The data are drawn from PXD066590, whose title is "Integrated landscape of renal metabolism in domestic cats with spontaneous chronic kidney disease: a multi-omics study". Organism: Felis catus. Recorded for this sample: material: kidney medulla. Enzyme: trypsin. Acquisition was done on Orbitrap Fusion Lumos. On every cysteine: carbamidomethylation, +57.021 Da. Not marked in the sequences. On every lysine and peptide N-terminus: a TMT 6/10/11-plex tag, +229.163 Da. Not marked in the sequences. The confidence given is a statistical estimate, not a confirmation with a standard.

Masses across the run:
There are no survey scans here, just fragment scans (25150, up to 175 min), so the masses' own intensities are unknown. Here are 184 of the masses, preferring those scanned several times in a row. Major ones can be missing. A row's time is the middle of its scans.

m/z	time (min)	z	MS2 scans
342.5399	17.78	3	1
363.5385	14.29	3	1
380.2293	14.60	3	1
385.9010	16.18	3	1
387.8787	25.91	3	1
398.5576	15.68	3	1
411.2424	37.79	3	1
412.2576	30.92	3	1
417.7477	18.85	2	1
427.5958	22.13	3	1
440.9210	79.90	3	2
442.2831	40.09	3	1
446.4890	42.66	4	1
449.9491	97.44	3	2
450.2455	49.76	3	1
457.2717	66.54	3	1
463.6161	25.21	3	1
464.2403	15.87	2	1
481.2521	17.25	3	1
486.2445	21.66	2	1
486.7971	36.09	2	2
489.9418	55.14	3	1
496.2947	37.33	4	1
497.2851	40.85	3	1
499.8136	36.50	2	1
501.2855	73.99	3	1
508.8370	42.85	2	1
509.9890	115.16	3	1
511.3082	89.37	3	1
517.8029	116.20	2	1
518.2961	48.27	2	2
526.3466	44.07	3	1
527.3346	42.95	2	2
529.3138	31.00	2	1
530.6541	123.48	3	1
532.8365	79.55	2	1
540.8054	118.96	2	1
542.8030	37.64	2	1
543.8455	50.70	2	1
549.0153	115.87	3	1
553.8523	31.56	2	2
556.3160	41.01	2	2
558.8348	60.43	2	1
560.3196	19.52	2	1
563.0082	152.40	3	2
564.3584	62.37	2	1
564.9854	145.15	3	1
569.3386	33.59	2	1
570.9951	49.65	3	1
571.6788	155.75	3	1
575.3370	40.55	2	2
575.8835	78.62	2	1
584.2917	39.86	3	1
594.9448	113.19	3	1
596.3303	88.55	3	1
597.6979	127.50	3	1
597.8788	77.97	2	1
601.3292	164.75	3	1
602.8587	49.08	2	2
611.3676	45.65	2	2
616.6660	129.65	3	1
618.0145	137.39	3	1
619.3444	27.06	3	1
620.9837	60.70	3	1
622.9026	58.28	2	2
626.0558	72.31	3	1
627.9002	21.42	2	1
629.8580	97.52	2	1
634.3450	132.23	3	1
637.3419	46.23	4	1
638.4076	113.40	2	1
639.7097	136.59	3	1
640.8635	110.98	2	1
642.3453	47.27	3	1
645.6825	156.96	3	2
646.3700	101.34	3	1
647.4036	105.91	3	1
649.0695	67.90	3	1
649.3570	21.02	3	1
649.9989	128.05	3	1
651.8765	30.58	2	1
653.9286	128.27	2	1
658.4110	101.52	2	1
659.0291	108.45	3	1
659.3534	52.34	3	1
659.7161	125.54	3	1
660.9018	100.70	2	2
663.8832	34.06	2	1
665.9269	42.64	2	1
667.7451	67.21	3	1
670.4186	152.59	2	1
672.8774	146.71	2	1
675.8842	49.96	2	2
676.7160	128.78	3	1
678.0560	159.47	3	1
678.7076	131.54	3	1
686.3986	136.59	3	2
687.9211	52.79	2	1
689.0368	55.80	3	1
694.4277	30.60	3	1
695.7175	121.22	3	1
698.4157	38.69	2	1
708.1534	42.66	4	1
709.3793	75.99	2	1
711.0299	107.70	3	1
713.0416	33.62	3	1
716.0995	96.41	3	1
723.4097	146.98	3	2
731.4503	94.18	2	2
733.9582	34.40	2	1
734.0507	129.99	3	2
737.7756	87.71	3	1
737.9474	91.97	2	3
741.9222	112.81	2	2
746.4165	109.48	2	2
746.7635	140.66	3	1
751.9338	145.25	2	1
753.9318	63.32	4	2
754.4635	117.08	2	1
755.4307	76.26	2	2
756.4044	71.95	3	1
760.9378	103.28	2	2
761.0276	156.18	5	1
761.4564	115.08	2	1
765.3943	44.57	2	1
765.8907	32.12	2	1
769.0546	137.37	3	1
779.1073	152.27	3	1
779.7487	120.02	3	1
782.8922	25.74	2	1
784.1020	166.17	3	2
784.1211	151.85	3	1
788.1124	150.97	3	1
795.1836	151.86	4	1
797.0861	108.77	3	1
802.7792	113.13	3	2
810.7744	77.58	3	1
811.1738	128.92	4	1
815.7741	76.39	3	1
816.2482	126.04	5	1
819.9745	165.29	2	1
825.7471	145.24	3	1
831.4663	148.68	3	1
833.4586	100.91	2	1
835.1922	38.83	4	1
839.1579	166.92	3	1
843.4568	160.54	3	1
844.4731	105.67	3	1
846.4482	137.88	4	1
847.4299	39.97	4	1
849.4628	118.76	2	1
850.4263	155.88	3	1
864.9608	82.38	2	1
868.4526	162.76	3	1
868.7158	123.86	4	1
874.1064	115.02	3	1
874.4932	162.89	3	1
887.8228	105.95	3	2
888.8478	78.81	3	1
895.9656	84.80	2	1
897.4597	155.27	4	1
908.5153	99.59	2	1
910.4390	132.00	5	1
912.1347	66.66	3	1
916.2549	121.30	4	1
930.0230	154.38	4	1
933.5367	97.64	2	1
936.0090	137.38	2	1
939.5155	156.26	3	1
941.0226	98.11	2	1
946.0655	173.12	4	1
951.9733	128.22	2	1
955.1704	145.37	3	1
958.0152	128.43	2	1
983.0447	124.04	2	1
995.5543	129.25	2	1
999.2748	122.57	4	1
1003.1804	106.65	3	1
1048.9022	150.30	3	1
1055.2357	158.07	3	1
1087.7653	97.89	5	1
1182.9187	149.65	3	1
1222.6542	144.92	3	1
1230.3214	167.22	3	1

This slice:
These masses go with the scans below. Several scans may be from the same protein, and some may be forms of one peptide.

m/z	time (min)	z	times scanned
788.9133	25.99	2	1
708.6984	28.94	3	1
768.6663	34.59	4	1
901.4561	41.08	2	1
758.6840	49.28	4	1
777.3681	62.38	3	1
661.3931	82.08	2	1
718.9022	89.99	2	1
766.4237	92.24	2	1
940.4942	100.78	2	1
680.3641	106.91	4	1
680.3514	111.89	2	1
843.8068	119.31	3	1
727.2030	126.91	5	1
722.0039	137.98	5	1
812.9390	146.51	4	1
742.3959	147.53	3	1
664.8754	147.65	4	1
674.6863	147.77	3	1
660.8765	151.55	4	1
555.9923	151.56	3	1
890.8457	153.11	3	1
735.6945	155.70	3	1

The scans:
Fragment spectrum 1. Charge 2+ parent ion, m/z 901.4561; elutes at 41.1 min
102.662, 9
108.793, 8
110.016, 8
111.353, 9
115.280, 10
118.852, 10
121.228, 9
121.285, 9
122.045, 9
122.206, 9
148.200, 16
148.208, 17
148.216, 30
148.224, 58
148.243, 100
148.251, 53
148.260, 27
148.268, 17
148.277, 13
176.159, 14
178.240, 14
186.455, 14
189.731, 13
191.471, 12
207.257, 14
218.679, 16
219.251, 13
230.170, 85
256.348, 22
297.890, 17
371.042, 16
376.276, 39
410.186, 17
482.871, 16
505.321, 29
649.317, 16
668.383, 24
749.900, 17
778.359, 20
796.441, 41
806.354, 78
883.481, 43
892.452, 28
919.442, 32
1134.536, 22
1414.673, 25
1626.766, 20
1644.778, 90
Best hit: GTCEEISGAYEK (0.99)
From: Protein AMBP (AMBP, E1CJT2)
Fragment matches: 230.170 -> intact tag, 376.276 -> y1, 505.321 -> y2, 668.383 -> y3, 778.359 -> a5, 796.441 -> y5, 806.354 -> b5, 883.481 -> y6, 892.452 -> precursor-H2O^2, 919.442 -> b6, 1134.536 -> b9, 1414.673 -> y10

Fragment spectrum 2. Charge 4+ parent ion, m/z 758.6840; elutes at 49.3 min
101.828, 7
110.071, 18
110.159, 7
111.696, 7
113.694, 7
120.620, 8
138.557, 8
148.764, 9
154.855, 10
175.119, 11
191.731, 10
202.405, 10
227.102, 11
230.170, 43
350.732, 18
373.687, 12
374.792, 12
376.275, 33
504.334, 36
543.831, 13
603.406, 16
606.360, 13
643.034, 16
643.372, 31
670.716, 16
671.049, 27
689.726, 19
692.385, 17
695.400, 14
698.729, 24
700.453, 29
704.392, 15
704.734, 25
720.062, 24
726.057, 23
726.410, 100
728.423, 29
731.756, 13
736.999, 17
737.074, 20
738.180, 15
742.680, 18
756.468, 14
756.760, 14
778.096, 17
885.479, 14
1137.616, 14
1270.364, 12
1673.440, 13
Best hit: KEAGELKPEEEM(ox)TVGPVQK (0.90)
From: Coatomer subunit beta (COPB1, A0ABI7YNT6)
Fragment matches: 230.170 -> intact tag, 350.732 -> y4^2, 376.275 -> y1, 504.334 -> y2, 543.831 -> b6^2, 603.406 -> y3, 643.372 -> b11^3, 692.385 -> b12^3, 700.453 -> y4, 726.057 -> b13^3, 742.680 -> precursor-CH4SO^4, 778.096 -> b15^3

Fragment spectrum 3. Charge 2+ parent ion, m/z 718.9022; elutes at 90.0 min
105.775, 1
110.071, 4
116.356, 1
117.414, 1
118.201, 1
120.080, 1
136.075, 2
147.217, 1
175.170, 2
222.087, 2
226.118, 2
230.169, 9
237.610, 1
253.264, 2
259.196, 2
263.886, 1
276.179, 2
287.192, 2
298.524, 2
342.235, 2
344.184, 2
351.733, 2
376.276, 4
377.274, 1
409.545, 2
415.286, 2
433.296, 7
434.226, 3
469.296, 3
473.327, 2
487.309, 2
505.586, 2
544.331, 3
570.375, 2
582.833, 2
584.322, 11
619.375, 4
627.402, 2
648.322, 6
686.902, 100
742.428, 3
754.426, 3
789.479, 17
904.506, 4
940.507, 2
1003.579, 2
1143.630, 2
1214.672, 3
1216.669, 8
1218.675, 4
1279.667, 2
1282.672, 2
Best hit: none found

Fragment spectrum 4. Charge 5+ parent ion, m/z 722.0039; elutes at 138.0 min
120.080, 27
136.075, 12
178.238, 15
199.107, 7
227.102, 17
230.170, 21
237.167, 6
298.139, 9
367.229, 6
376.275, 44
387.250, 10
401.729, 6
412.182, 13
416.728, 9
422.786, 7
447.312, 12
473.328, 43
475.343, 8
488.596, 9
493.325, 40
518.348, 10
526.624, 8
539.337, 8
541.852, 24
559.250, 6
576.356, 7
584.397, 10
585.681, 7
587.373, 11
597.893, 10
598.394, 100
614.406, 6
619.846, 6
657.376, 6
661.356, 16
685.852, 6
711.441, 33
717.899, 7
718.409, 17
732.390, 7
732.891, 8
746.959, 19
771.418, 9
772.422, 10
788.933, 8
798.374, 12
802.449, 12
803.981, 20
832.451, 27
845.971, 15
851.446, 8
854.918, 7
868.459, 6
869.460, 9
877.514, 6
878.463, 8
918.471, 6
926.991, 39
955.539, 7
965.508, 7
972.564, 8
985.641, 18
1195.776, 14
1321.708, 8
Best hit: KGEVLPLPEANFPSFSLPDHSNALNPK (0.99)
From: Histidine-rich glycoprotein (HRG, A0ABI7ZG80)
Fragment matches: 120.080 -> immonium F, 199.107 -> PE-CO internal, 227.102 -> PE internal, 230.170 -> intact tag, 237.167 -> y2^2, 298.139 -> PEA internal, 376.275 -> y1, 387.250 -> b3^2, 412.182 -> PEAN internal, 473.328 -> y2, 493.325 -> b5^2, 541.852 -> b6^2, 559.250 -> PEANF internal, 587.373 -> y3, 598.394 -> b7^2, 661.356 -> y10^2, 711.441 -> b9^2, 717.899 -> y11^2, 746.959 -> b10^2, 803.981 -> b11^2, 869.460 -> y14-H2O^2, 877.514 -> b12^2, 878.463 -> y14^2, 918.471 -> y15-NH3^2, 926.991 -> y15^2, 955.539 -> y7-NH3, 972.564 -> y7, 985.641 -> b5, 1195.776 -> b7, 1321.708 -> y10

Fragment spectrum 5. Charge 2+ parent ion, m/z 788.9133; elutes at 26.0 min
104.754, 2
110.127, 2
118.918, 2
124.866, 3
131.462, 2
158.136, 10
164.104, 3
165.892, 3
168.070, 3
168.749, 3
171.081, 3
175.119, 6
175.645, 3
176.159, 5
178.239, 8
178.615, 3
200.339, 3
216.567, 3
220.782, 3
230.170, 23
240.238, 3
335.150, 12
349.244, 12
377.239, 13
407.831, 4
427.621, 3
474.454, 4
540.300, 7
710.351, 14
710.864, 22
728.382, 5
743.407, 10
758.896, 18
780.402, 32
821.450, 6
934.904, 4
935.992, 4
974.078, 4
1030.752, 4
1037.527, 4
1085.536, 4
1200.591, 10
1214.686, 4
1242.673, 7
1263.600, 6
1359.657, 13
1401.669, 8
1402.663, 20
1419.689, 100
Best hit: FYSEKECR (0.99)
From: Protein AMBP (AMBP, E1CJT2)
Fragment matches: 175.119 -> y1, 230.170 -> intact tag, 335.150 -> y2, 349.244 -> a1, 377.239 -> b1, 540.300 -> b2, 780.402 -> precursor-NH3^2, 821.450 -> y4, 1037.527 -> y6, 1200.591 -> y7, 1214.686 -> a6, 1242.673 -> b6

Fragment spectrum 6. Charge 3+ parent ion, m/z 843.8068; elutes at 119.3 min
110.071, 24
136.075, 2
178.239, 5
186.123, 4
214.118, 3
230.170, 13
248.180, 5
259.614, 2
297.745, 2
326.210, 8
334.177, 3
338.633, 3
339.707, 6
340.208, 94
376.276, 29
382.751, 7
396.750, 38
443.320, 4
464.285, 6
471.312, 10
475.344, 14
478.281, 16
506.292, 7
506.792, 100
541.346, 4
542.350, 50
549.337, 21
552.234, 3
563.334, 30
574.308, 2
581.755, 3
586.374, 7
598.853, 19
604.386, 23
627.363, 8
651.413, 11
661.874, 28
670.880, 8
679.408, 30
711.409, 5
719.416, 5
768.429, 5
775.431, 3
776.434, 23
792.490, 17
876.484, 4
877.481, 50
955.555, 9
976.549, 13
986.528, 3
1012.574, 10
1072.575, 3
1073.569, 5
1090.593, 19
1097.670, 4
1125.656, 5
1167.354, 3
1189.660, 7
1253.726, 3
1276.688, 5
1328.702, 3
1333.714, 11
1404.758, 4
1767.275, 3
Best hit: AGLAHLYGIAGSVNVTGDEVK (0.99)
From: Fructose-1,6-bisphosphatase isozyme 2 (FBP2, A0ABI7WG32)
Fragment matches: 110.071 -> immonium H, 136.075 -> immonium Y, 186.123 -> VN-CO internal, 214.118 -> VN internal, 230.170 -> intact tag, 334.177 -> LYG internal, 340.208 -> b5^2, 376.276 -> y1, 396.750 -> b6^2, 443.320 -> a3, 471.312 -> b3, 475.344 -> y2, 478.281 -> b7^2, 506.792 -> b8^2, 542.350 -> b4, 563.334 -> b9^2, 586.374 -> y3-H2O, 598.853 -> b10^2, 604.386 -> y3, 627.363 -> b11^2, 651.413 -> a5, 661.874 -> b12-H2O^2, 670.880 -> b12^2, 679.408 -> b5, 711.409 -> b13-H2O^2, 719.416 -> y4, 768.429 -> b14-H2O^2, 776.434 -> y5, 792.490 -> b6, 877.481 -> y6, 955.555 -> b7, 976.549 -> y7, 1012.574 -> b8, 1072.575 -> y8-H2O, 1073.569 -> y8-NH3, 1090.593 -> y8, 1097.670 -> a9, 1125.656 -> b9, 1189.660 -> y9, 1253.726 -> b11, 1276.688 -> y10, 1333.714 -> y11, 1404.758 -> y12

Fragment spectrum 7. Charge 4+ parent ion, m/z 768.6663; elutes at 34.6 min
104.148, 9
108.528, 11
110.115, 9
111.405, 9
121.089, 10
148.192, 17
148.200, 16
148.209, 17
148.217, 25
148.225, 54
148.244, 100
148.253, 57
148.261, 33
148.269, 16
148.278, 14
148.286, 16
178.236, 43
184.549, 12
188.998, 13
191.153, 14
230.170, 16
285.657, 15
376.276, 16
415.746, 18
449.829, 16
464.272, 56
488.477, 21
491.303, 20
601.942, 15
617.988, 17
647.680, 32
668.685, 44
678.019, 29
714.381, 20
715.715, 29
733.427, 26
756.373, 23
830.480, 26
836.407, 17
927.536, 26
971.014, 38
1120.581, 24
Best hit: DHHHPHKPQELGCLPPLEDK (0.90)
From: Histidine-rich glycoprotein (HRG, A0ABI7ZG80)
Fragment matches: 230.170 -> intact tag, 376.276 -> y1, 415.746 -> y5^2, 464.272 -> y6^2, 491.303 -> y2, 678.019 -> b13^3, 714.381 -> b8-NH3^2, 715.715 -> b14^3, 733.427 -> y4, 756.373 -> b4, 830.480 -> y5, 927.536 -> y6

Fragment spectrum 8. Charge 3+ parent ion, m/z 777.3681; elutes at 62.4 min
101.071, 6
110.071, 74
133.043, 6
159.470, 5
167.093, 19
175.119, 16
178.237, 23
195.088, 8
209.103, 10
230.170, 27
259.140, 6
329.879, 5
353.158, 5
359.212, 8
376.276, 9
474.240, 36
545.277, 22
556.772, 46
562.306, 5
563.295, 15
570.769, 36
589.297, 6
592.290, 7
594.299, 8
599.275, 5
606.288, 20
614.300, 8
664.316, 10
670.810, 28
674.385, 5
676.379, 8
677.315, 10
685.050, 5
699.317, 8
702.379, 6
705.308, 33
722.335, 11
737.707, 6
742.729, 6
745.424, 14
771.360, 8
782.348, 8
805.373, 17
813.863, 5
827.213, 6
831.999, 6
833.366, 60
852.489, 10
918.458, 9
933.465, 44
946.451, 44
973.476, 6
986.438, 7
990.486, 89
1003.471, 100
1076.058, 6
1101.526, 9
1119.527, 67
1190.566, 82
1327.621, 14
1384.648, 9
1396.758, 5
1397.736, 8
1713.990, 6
Best hit: EDACQLGHAEGPCLGMVTR (0.99)
From: Protein AMBP (AMBP, E1CJT2)
Fragment matches: 101.071 -> immonium Q, 110.071 -> immonium H, 133.043 -> immonium C(cam), 167.093 -> GH-CO internal, 175.119 -> y1, 195.088 -> GH internal, 209.103 -> HA internal, 230.170 -> intact tag, 259.140 -> y2-NH3, 359.212 -> b1, 474.240 -> b2, 545.277 -> b3, 563.295 -> y5, 570.769 -> b8^2, 606.288 -> b9^2, 664.316 -> y12^2, 670.810 -> b10^2, 676.379 -> y6, 677.315 -> a4, 699.317 -> b11^2, 705.308 -> b4, 771.360 -> precursor-H2O^3, 805.373 -> a5, 833.366 -> b5, 918.458 -> a6, 933.465 -> y8, 946.451 -> b6, 986.438 -> y18^2, 990.486 -> y9, 1003.471 -> b7, 1101.526 -> y10-H2O, 1119.527 -> y10, 1190.566 -> y11, 1327.621 -> y12, 1384.648 -> y13

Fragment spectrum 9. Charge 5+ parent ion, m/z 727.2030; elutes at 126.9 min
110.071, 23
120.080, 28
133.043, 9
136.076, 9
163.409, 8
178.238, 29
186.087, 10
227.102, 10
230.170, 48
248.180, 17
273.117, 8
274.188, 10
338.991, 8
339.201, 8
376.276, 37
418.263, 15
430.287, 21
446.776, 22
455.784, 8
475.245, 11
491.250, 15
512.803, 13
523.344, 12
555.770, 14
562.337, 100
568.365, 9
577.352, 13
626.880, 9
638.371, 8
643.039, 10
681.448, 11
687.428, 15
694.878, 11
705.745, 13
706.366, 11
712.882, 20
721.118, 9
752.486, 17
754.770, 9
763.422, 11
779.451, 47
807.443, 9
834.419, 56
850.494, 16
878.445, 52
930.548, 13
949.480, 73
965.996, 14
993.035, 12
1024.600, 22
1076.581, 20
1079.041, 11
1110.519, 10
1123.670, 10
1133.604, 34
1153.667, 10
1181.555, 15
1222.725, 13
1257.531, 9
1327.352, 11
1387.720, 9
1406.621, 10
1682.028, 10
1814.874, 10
Best hit: SIFGEDALANVSIEKPIQQGPEAPVTGHIR (0.90)
From: Coatomer subunit beta (COPB1, A0ABI7YNT6)
Fragment matches: 110.071 -> immonium H, 120.080 -> immonium F, 230.170 -> intact tag, 339.201 -> PIQ internal, 430.287 -> b2, 577.352 -> b3, 687.428 -> SIEK internal, 763.422 -> b5, 779.451 -> y7, 850.494 -> y8, 878.445 -> b6, 949.480 -> b7, 1076.581 -> y10, 1133.604 -> b9

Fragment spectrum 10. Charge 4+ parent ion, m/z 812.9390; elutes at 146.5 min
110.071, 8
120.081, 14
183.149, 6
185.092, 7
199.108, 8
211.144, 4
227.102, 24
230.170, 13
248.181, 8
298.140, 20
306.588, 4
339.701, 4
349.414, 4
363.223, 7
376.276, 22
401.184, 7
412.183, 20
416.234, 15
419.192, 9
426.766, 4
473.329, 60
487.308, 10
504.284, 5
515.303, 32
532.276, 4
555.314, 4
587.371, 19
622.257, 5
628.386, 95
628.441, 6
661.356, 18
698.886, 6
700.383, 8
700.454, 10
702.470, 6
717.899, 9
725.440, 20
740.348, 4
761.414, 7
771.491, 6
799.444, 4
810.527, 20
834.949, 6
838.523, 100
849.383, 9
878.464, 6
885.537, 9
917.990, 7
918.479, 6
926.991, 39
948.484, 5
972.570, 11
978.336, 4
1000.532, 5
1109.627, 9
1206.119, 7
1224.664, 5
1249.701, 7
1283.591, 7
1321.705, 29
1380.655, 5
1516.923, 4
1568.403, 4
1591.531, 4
Against scan 4, this peptide measures about 357.26 Da lighter. The peaks in common include that scan's y2, y3, y7, y10, y10^2, y11^2, y14^2 and y15^2. Moved by the same mass: scan 4's b5 to 628.386 (b4 here), b7 to 838.523 (b6 here).
Best hit: GEVLPLPEANFPSFSLPDHSNALNPK (0.99)
From: Histidine-rich glycoprotein (HRG, A0ABI7ZG80)
Fragment matches: 110.071 -> immonium H, 120.081 -> immonium F, 183.149 -> LP-CO internal, 185.092 -> PS internal, 199.108 -> PE-CO internal, 211.144 -> LP internal, 227.102 -> PE internal, 230.170 -> intact tag, 298.140 -> PEA internal, 376.276 -> y1, 412.183 -> PEAN internal, 416.234 -> b2, 419.192 -> PSFS internal, 473.329 -> y2, 487.308 -> a3, 515.303 -> b3, 532.276 -> PSFSL internal, 555.314 -> y8^2, 587.371 -> y3, 622.257 -> PDHSNA internal, 628.386 -> b4, 661.356 -> y10^2, 700.454 -> y4, 717.899 -> y11^2, 725.440 -> b5, 761.414 -> y12^2, 771.491 -> y5, 810.527 -> a6, 834.949 -> y13^2, 838.523 -> b6, 878.464 -> y14^2, 885.537 -> y6, 917.990 -> y15-H2O^2, 918.479 -> y15-NH3^2, 926.991 -> y15^2, 972.570 -> y7, 1000.532 -> y16^2, 1109.627 -> y8, 1206.119 -> y20^2, 1224.664 -> y9, 1249.701 -> b10, 1321.705 -> y10

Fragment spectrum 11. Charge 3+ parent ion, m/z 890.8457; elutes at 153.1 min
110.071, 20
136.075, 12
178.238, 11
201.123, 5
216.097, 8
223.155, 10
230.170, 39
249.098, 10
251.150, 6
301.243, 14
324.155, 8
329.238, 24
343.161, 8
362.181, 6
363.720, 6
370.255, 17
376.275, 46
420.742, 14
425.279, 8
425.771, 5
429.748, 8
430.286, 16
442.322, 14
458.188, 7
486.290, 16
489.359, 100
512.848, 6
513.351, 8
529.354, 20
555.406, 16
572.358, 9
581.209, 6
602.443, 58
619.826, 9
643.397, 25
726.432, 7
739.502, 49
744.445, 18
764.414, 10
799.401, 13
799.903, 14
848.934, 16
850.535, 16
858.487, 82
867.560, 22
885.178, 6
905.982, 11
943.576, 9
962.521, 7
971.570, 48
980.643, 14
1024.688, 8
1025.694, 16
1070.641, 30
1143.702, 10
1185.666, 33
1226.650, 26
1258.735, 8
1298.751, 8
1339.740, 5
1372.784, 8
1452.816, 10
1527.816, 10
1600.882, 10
Best hit: VTVNTNIVDLNDYLQHILK (0.99)
From: Coatomer subunit beta (COPB1, A0ABI7YNT6)
Fragment matches: 110.071 -> immonium H, 136.075 -> immonium Y, 201.123 -> TV internal, 216.097 -> NT internal, 223.155 -> HI-CO internal, 230.170 -> intact tag, 251.150 -> HI internal, 301.243 -> a1, 329.238 -> b1, 343.161 -> DLN internal, 370.255 -> y4^2, 376.275 -> y1, 425.771 -> y5-NH3^2, 430.286 -> b2, 458.188 -> DLND internal, 489.359 -> y2, 529.354 -> b3, 572.358 -> y7^2, 602.443 -> y3, 643.397 -> b4, 726.432 -> b5-H2O, 739.502 -> y4, 744.445 -> b5, 850.535 -> y5-NH3, 858.487 -> b6, 867.560 -> y5, 885.178 -> precursor-NH3^3, 943.576 -> a7, 971.570 -> b7, 980.643 -> y6, 1070.641 -> b8, 1143.702 -> y7, 1185.666 -> b9, 1258.735 -> y8, 1298.751 -> b10, 1372.784 -> y9, 1527.816 -> b12, 1600.882 -> y11

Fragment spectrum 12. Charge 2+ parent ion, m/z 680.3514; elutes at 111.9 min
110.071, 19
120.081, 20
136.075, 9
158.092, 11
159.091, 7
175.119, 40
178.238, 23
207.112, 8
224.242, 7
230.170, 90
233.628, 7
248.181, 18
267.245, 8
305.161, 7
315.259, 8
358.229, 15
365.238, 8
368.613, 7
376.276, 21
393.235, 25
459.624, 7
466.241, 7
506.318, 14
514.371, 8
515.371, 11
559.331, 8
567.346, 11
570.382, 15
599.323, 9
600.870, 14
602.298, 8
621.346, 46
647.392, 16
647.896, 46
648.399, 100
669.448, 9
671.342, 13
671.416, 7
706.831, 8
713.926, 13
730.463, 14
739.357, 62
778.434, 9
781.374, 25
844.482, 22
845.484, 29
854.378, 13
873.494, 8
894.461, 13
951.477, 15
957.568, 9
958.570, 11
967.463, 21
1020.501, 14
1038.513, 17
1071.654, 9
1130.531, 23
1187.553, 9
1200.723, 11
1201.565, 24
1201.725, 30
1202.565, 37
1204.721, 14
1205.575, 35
Best hit: YLDCLGSFR (0.99)
From: Vitamin K-dependent protein S (PROS1, A0ABI7XN73)
Fragment matches: 120.081 -> immonium F, 136.075 -> immonium Y, 158.092 -> y1-NH3, 175.119 -> y1, 230.170 -> intact tag, 305.161 -> y2-NH3, 365.238 -> a1, 393.235 -> b1, 466.241 -> y4, 506.318 -> b2, 621.346 -> b3, 671.342 -> precursor-H2O^2, 739.357 -> y6, 781.374 -> b4, 854.378 -> y7, 894.461 -> b5, 951.477 -> b6, 967.463 -> y8, 1020.501 -> b7-H2O, 1038.513 -> b7

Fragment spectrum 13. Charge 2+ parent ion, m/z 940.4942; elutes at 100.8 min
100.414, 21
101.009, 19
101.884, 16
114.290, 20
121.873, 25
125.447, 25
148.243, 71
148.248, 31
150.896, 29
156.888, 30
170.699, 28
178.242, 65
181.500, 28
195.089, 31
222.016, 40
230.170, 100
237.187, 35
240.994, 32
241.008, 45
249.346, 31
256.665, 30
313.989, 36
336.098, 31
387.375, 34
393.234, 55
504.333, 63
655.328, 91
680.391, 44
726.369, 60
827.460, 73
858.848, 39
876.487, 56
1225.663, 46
Best hit: YFDAATSEYVQK (0.90)
From: Fructose-1,6-bisphosphatase isozyme 2 (FBP2, A0ABI7WG32)
Fragment matches: 230.170 -> intact tag, 393.234 -> b1, 504.333 -> y2, 655.328 -> b3, 726.369 -> b4, 1225.663 -> y9

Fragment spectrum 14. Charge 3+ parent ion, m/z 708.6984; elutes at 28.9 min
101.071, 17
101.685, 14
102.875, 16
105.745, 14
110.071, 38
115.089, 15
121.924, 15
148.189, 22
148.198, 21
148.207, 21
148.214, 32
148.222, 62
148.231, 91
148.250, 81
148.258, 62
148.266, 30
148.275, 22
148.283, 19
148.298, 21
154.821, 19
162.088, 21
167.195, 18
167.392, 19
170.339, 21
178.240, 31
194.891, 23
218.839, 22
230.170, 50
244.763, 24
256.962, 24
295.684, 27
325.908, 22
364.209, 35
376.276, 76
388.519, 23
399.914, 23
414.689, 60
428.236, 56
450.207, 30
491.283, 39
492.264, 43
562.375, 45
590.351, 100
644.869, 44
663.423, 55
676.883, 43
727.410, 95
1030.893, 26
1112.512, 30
Best hit: FNVHQQSEM(ox)DTSVK (0.99)
From: Integrin subunit alpha V (ITGAV, A0ABI7YCS4)
Fragment matches: 101.071 -> immonium Q, 110.071 -> immonium H, 230.170 -> intact tag, 364.209 -> b4^2, 376.276 -> y1, 428.236 -> b5^2, 491.283 -> b2, 492.264 -> b6^2, 562.375 -> y3, 590.351 -> b3, 663.423 -> y4, 727.410 -> b4

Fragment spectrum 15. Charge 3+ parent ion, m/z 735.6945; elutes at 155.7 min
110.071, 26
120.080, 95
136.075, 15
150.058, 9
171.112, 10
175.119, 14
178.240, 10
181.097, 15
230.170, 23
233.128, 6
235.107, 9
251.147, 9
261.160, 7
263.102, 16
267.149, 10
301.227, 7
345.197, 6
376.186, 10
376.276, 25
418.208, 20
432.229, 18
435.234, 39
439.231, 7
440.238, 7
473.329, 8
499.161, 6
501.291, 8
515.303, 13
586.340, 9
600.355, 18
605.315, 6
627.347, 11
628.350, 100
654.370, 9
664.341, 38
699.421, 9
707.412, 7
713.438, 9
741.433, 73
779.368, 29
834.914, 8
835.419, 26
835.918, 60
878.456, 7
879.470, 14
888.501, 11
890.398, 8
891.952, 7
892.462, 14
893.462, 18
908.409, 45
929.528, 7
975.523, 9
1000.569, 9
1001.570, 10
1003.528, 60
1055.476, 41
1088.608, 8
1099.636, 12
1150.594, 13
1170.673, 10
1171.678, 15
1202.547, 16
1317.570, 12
Best hit: DSPVLFDFFEDTQPYR (0.99)
From: Histidine-rich glycoprotein (HRG, A0ABI7ZG80)
Fragment matches: 120.080 -> immonium F, 136.075 -> immonium Y, 175.119 -> y1, 230.170 -> intact tag, 235.107 -> FD-CO internal, 261.160 -> LF internal, 263.102 -> FD internal, 345.197 -> b1, 376.186 -> LFD internal, 418.208 -> y3-NH3, 432.229 -> b2, 435.234 -> y3, 501.291 -> a3, 600.355 -> a4, 628.350 -> b4, 664.341 -> y5, 713.438 -> a5, 741.433 -> b5, 779.368 -> y6, 888.501 -> b6, 890.398 -> y7-H2O, 908.409 -> y7, 1003.528 -> b7, 1055.476 -> y8, 1150.594 -> b8, 1202.547 -> y9, 1317.570 -> y10

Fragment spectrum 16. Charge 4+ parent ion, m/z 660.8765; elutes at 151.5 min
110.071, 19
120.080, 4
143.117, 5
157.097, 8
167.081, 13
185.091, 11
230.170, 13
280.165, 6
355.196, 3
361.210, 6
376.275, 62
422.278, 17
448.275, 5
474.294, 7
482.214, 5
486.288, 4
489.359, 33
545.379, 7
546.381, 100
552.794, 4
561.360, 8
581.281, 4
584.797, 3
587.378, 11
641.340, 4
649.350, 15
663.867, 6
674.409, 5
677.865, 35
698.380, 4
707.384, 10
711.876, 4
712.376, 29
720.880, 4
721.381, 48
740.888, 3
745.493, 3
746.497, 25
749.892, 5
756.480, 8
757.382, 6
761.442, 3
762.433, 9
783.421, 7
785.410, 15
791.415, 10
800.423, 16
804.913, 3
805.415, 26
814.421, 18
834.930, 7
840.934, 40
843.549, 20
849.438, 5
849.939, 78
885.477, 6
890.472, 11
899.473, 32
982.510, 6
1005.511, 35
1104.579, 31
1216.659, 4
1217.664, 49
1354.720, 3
Best hit: MLISSEDVLHSWAVPSLGLK (0.99)
From: Cytochrome c oxidase subunit 2 (MT-CO2, P48890)
Fragment matches: 110.071 -> immonium H, 157.097 -> PS-CO internal, 167.081 -> PS-H2O internal, 185.091 -> PS internal, 230.170 -> intact tag, 355.196 -> AVPS internal, 361.210 -> b1, 376.275 -> y1, 422.278 -> y6^2, 474.294 -> b2, 482.214 -> HSWA internal, 489.359 -> y2, 546.381 -> y3, 587.378 -> b3, 674.409 -> b4, 677.865 -> b10^2, 712.376 -> b11-H2O^2, 721.381 -> b11^2, 746.497 -> y5, 761.442 -> b5, 805.415 -> b12-H2O^2, 814.421 -> b12^2, 840.934 -> b13-H2O^2, 843.549 -> y6, 849.939 -> b13^2, 899.473 -> b14^2, 982.510 -> b16-H2O^2, 1005.511 -> b7, 1104.579 -> b8, 1217.664 -> b9, 1354.720 -> b10

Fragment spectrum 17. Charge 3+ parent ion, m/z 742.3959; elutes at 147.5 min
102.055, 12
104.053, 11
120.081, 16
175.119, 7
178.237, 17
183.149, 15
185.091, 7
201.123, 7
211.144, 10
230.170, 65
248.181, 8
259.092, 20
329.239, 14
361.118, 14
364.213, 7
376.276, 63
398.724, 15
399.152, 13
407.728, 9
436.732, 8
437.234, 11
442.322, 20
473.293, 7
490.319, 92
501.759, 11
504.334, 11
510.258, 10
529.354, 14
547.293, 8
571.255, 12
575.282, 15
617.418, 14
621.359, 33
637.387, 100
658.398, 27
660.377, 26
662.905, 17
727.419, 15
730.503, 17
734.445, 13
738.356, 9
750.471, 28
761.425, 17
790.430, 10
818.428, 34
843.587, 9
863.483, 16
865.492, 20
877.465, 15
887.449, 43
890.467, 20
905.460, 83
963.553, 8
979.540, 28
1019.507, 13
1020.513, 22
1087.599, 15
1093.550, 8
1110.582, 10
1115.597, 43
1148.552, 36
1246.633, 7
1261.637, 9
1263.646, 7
Best hit: VLSECSPLMNDIFNK (0.99)
From: Coatomer subunit beta (COPB1, A0ABI7YNT6)
Fragment matches: 102.055 -> immonium E, 104.053 -> immonium M, 120.081 -> immonium F, 183.149 -> PL-CO internal, 185.091 -> SP internal, 201.123 -> LS internal, 211.144 -> PL internal, 230.170 -> intact tag, 329.239 -> b1, 361.118 -> MND internal, 376.276 -> y1, 442.322 -> b2, 473.293 -> y2-NH3, 490.319 -> y2, 529.354 -> b3, 571.255 -> PLMND internal, 637.387 -> y3, 658.398 -> b4, 750.471 -> y4, 790.430 -> a5, 818.428 -> b5, 865.492 -> y5, 877.465 -> a6, 887.449 -> b6-H2O, 905.460 -> b6, 979.540 -> y6, 1087.599 -> a8, 1093.550 -> y7-NH3, 1110.582 -> y7, 1115.597 -> b8, 1246.633 -> b9

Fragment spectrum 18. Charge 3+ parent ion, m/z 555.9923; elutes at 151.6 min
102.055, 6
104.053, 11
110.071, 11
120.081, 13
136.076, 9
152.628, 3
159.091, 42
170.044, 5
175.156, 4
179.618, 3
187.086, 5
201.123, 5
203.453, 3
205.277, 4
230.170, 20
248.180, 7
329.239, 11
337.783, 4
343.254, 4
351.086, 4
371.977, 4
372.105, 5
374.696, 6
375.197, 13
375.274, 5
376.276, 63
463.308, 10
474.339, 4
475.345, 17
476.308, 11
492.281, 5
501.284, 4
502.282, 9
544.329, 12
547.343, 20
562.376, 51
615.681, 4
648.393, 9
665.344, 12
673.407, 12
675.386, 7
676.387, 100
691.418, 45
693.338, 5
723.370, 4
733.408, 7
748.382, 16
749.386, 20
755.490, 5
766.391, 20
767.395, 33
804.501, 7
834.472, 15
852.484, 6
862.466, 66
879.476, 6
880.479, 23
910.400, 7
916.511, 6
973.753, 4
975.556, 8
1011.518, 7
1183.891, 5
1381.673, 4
Best hit: VFAEWLESVK (0.99)
From: Complement component C6 (C6, A0ABI7YTL9)
Fragment matches: 102.055 -> immonium E, 120.081 -> immonium F, 159.091 -> immonium W, 230.170 -> intact tag, 329.239 -> b1, 376.276 -> y1, 475.345 -> y2, 476.308 -> b2, 547.343 -> b3, 562.376 -> y3, 648.393 -> a4, 673.407 -> y4-H2O, 676.387 -> b4, 691.418 -> y4, 804.501 -> y5, 834.472 -> a5, 862.466 -> b5, 975.556 -> b6

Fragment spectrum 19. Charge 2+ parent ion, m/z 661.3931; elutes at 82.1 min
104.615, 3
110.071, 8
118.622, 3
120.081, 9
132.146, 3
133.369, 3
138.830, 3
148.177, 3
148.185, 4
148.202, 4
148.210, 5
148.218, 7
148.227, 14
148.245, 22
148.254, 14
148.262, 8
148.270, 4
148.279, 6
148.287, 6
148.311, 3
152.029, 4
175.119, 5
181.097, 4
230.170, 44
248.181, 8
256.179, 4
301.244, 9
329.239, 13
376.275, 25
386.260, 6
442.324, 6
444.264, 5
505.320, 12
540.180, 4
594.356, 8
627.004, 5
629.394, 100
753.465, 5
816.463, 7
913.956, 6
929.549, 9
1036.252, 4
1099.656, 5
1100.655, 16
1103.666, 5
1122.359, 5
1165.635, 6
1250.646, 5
Best hit: not identified

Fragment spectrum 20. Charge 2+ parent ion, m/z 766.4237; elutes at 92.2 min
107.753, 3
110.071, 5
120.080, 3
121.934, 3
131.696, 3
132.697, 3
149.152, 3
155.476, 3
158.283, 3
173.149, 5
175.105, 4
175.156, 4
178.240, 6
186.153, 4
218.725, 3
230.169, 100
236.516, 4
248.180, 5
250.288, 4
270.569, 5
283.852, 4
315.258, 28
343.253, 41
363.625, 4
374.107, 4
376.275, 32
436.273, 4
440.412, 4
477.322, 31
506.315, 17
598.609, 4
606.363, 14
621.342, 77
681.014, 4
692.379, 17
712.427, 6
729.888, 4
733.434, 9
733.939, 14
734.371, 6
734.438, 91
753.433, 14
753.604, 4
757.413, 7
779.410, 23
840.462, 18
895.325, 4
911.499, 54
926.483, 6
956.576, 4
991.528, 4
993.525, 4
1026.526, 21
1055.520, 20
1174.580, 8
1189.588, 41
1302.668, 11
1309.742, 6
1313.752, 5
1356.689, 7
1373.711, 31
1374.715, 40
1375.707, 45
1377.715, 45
Best hit: IYDADTFTK (0.99)
From: EF-hand domain-containing family member C2 (EFHC2, A0ABI7VU74)
Fragment matches: 120.080 -> immonium F, 230.169 -> intact tag, 315.258 -> a1, 343.253 -> b1, 376.275 -> y1, 477.322 -> y2, 506.315 -> b2, 621.342 -> b3, 692.379 -> b4, 757.413 -> precursor-H2O^2, 840.462 -> y5, 911.499 -> y6, 1026.526 -> y7, 1055.520 -> b7, 1189.588 -> y8

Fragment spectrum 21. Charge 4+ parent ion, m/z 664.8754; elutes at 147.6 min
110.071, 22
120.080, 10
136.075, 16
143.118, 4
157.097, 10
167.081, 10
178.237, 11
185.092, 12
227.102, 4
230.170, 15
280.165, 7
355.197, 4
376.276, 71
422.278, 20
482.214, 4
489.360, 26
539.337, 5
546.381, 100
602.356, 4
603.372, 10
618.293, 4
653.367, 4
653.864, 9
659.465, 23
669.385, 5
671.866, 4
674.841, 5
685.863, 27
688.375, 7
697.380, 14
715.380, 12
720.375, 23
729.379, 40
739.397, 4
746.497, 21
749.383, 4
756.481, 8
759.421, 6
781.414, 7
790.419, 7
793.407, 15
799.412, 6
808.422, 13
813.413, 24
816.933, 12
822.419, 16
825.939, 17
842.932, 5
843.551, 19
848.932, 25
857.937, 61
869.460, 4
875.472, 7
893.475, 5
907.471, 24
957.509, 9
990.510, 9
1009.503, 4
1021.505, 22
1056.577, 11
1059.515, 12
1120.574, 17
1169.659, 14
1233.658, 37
Compared with scan 16, this peptide measures about 16.00 Da heavier. The peaks in common include that scan's y1, y2, y3, y5, y6 and y6^2. Moved by the same mass, divided by the ion's charge: scan 16's b3 to 603.372, b7 to 1021.505, b8 to 1120.574, b9 to 1233.658, b10^2 to 685.863.
Best hit: M(ox)LISSEDVLHSWAVPSLGLK (0.99)
From: Cytochrome c oxidase subunit 2 (MT-CO2, P48890)
Fragment matches: 110.071 -> immonium H, 157.097 -> PS-CO internal, 167.081 -> PS-H2O internal, 185.092 -> PS internal, 230.170 -> intact tag, 355.197 -> AVPS internal, 376.276 -> y1, 422.278 -> y6^2, 482.214 -> HSWA internal, 489.360 -> y2, 546.381 -> y3, 603.372 -> b3, 659.465 -> y4, 685.863 -> b10^2, 720.375 -> b11-H2O^2, 729.379 -> b11^2, 746.497 -> y5, 759.421 -> b5-H2O, 813.413 -> b12-H2O^2, 822.419 -> b12^2, 843.551 -> y6, 848.932 -> b13-H2O^2, 857.937 -> b13^2, 907.471 -> b14^2, 957.509 -> b7-CH4SO, 990.510 -> b16-H2O^2, 1021.505 -> b7, 1056.577 -> b8-CH4SO, 1120.574 -> b8, 1169.659 -> b9-CH4SO, 1233.658 -> b9

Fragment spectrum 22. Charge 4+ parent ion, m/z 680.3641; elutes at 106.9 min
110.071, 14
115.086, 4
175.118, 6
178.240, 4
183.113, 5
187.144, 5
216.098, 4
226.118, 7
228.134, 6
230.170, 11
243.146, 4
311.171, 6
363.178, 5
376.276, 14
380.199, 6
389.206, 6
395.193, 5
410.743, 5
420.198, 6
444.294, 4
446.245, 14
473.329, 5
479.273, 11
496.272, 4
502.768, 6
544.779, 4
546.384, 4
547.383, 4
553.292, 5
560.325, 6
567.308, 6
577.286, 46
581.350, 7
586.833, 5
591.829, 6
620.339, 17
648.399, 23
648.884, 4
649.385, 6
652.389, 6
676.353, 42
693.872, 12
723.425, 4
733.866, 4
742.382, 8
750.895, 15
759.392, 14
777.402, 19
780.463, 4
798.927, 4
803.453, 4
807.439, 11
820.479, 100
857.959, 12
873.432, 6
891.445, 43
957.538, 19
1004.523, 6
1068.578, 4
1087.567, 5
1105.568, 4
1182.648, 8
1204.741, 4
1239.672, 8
Best hit: DTMVTNLTLNFGPQHPAAHGVLR (0.99)
From: NADH dehydrogenase [ubiquinone] iron-sulfur protein 2, mitochondrial (NDUFS2, A0ABI7XZL4)
Fragment matches: 110.071 -> immonium H, 175.118 -> y1, 216.098 -> TN internal, 226.118 -> PQ internal, 228.134 -> NL internal, 230.170 -> intact tag, 363.178 -> PQH internal, 410.743 -> y8^2, 420.198 -> GPQH internal, 444.294 -> y4, 446.245 -> b2, 479.273 -> y9^2, 577.286 -> b3, 581.350 -> y5, 591.829 -> y11^2, 620.339 -> y12^2, 652.389 -> y6, 676.353 -> b4, 693.872 -> y13^2, 723.425 -> y7, 742.382 -> y14-NH3^2, 750.895 -> y14^2, 759.392 -> b5-H2O, 777.402 -> b5, 798.927 -> y15-NH3^2, 803.453 -> y8-NH3, 807.439 -> y15^2, 820.479 -> y8, 857.959 -> y16^2, 873.432 -> b6-H2O, 891.445 -> b6, 957.538 -> y9, 1004.523 -> b7, 1068.578 -> y10-NH3, 1087.567 -> b8-H2O, 1105.568 -> b8, 1182.648 -> y11, 1239.672 -> y12

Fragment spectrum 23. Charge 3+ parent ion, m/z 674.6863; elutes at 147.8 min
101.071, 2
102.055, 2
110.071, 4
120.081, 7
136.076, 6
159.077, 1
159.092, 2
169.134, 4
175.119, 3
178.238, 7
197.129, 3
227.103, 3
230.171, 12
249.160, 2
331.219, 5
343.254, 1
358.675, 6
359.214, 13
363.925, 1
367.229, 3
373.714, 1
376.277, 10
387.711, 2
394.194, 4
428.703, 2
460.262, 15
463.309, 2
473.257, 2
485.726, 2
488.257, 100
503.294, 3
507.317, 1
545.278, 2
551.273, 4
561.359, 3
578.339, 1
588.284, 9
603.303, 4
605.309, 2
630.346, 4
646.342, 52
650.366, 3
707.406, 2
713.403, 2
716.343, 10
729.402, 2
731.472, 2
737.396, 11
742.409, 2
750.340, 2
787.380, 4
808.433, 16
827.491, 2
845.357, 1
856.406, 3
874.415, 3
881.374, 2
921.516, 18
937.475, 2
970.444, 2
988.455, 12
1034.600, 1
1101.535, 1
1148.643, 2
Best hit: GDADQASNILASFGLSAR (0.99)
From: Matrin 3 (MATR3, A0ABI7ZM62)
Fragment matches: 101.071 -> immonium Q, 120.081 -> immonium F, 175.119 -> y1, 230.171 -> intact tag, 473.257 -> b3, 503.294 -> y5, 588.284 -> b4, 650.366 -> y6, 716.343 -> b5, 737.396 -> y7, 787.380 -> b6, 808.433 -> y8, 856.406 -> b7-H2O, 874.415 -> b7, 921.516 -> y9, 970.444 -> b8-H2O, 988.455 -> b8, 1034.600 -> y10, 1101.535 -> b9, 1148.643 -> y11

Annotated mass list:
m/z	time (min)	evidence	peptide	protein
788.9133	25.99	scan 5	FYSEKECR	AMBP
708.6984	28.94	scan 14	FNVHQQSEM(ox)DTSVK	ITGAV
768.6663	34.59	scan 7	DHHHPHKPQELGCLPPLEDK	HRG
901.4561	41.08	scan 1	GTCEEISGAYEK	AMBP
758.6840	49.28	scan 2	KEAGELKPEEEM(ox)TVGPVQK	COPB1
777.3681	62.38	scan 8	EDACQLGHAEGPCLGMVTR	AMBP
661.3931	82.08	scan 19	unlabelled	-
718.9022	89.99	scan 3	unlabelled	-
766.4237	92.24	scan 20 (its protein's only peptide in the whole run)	IYDADTFTK	EFHC2 (rests on one peptide)
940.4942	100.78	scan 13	YFDAATSEYVQK	FBP2
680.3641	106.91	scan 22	DTMVTNLTLNFGPQHPAAHGVLR	NDUFS2
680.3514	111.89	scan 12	YLDCLGSFR	PROS1
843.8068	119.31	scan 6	AGLAHLYGIAGSVNVTGDEVK	FBP2
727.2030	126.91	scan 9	SIFGEDALANVSIEKPIQQGPEAPVTGHIR	COPB1
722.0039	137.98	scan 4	KGEVLPLPEANFPSFSLPDHSNALNPK	HRG
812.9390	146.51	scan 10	GEVLPLPEANFPSFSLPDHSNALNPK	HRG
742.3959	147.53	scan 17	VLSECSPLMNDIFNK	COPB1
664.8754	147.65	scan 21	M(ox)LISSEDVLHSWAVPSLGLK	MT-CO2
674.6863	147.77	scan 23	GDADQASNILASFGLSAR	MATR3
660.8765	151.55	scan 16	MLISSEDVLHSWAVPSLGLK	MT-CO2
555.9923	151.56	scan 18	VFAEWLESVK	Complement component C6 (A0ABI7YTL9)
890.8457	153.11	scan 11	VTVNTNIVDLNDYLQHILK	COPB1
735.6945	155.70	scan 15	DSPVLFDFFEDTQPYR	HRG

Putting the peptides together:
- Scans 1, 5 and 8: 3 peptides of Protein AMBP (AMBP, E1CJT2). These scans cover residues 89-100, 228-246 and 327-334 of its 352 residues.
- Scans 2, 9, 11 and 17: 4 peptides of Coatomer subunit beta (COPB1, A0ABI7YNT6). These scans cover residues 495-513, 619-633, 853-871 and 899-928 of its 990 residues.
- Scans 4, 7, 10 and 15: 4 peptides of Histidine-rich glycoprotein (HRG, A0ABI7ZG80). These scans cover residues 156-171, 302-321 and 501-527 of its 571 residues.
- Scans 6 and 13: 2 peptides of Fructose-1,6-bisphosphatase isozyme 2 (FBP2, A0ABI7WG32). These scans cover residues 52-72 and 219-230 of its 339 residues.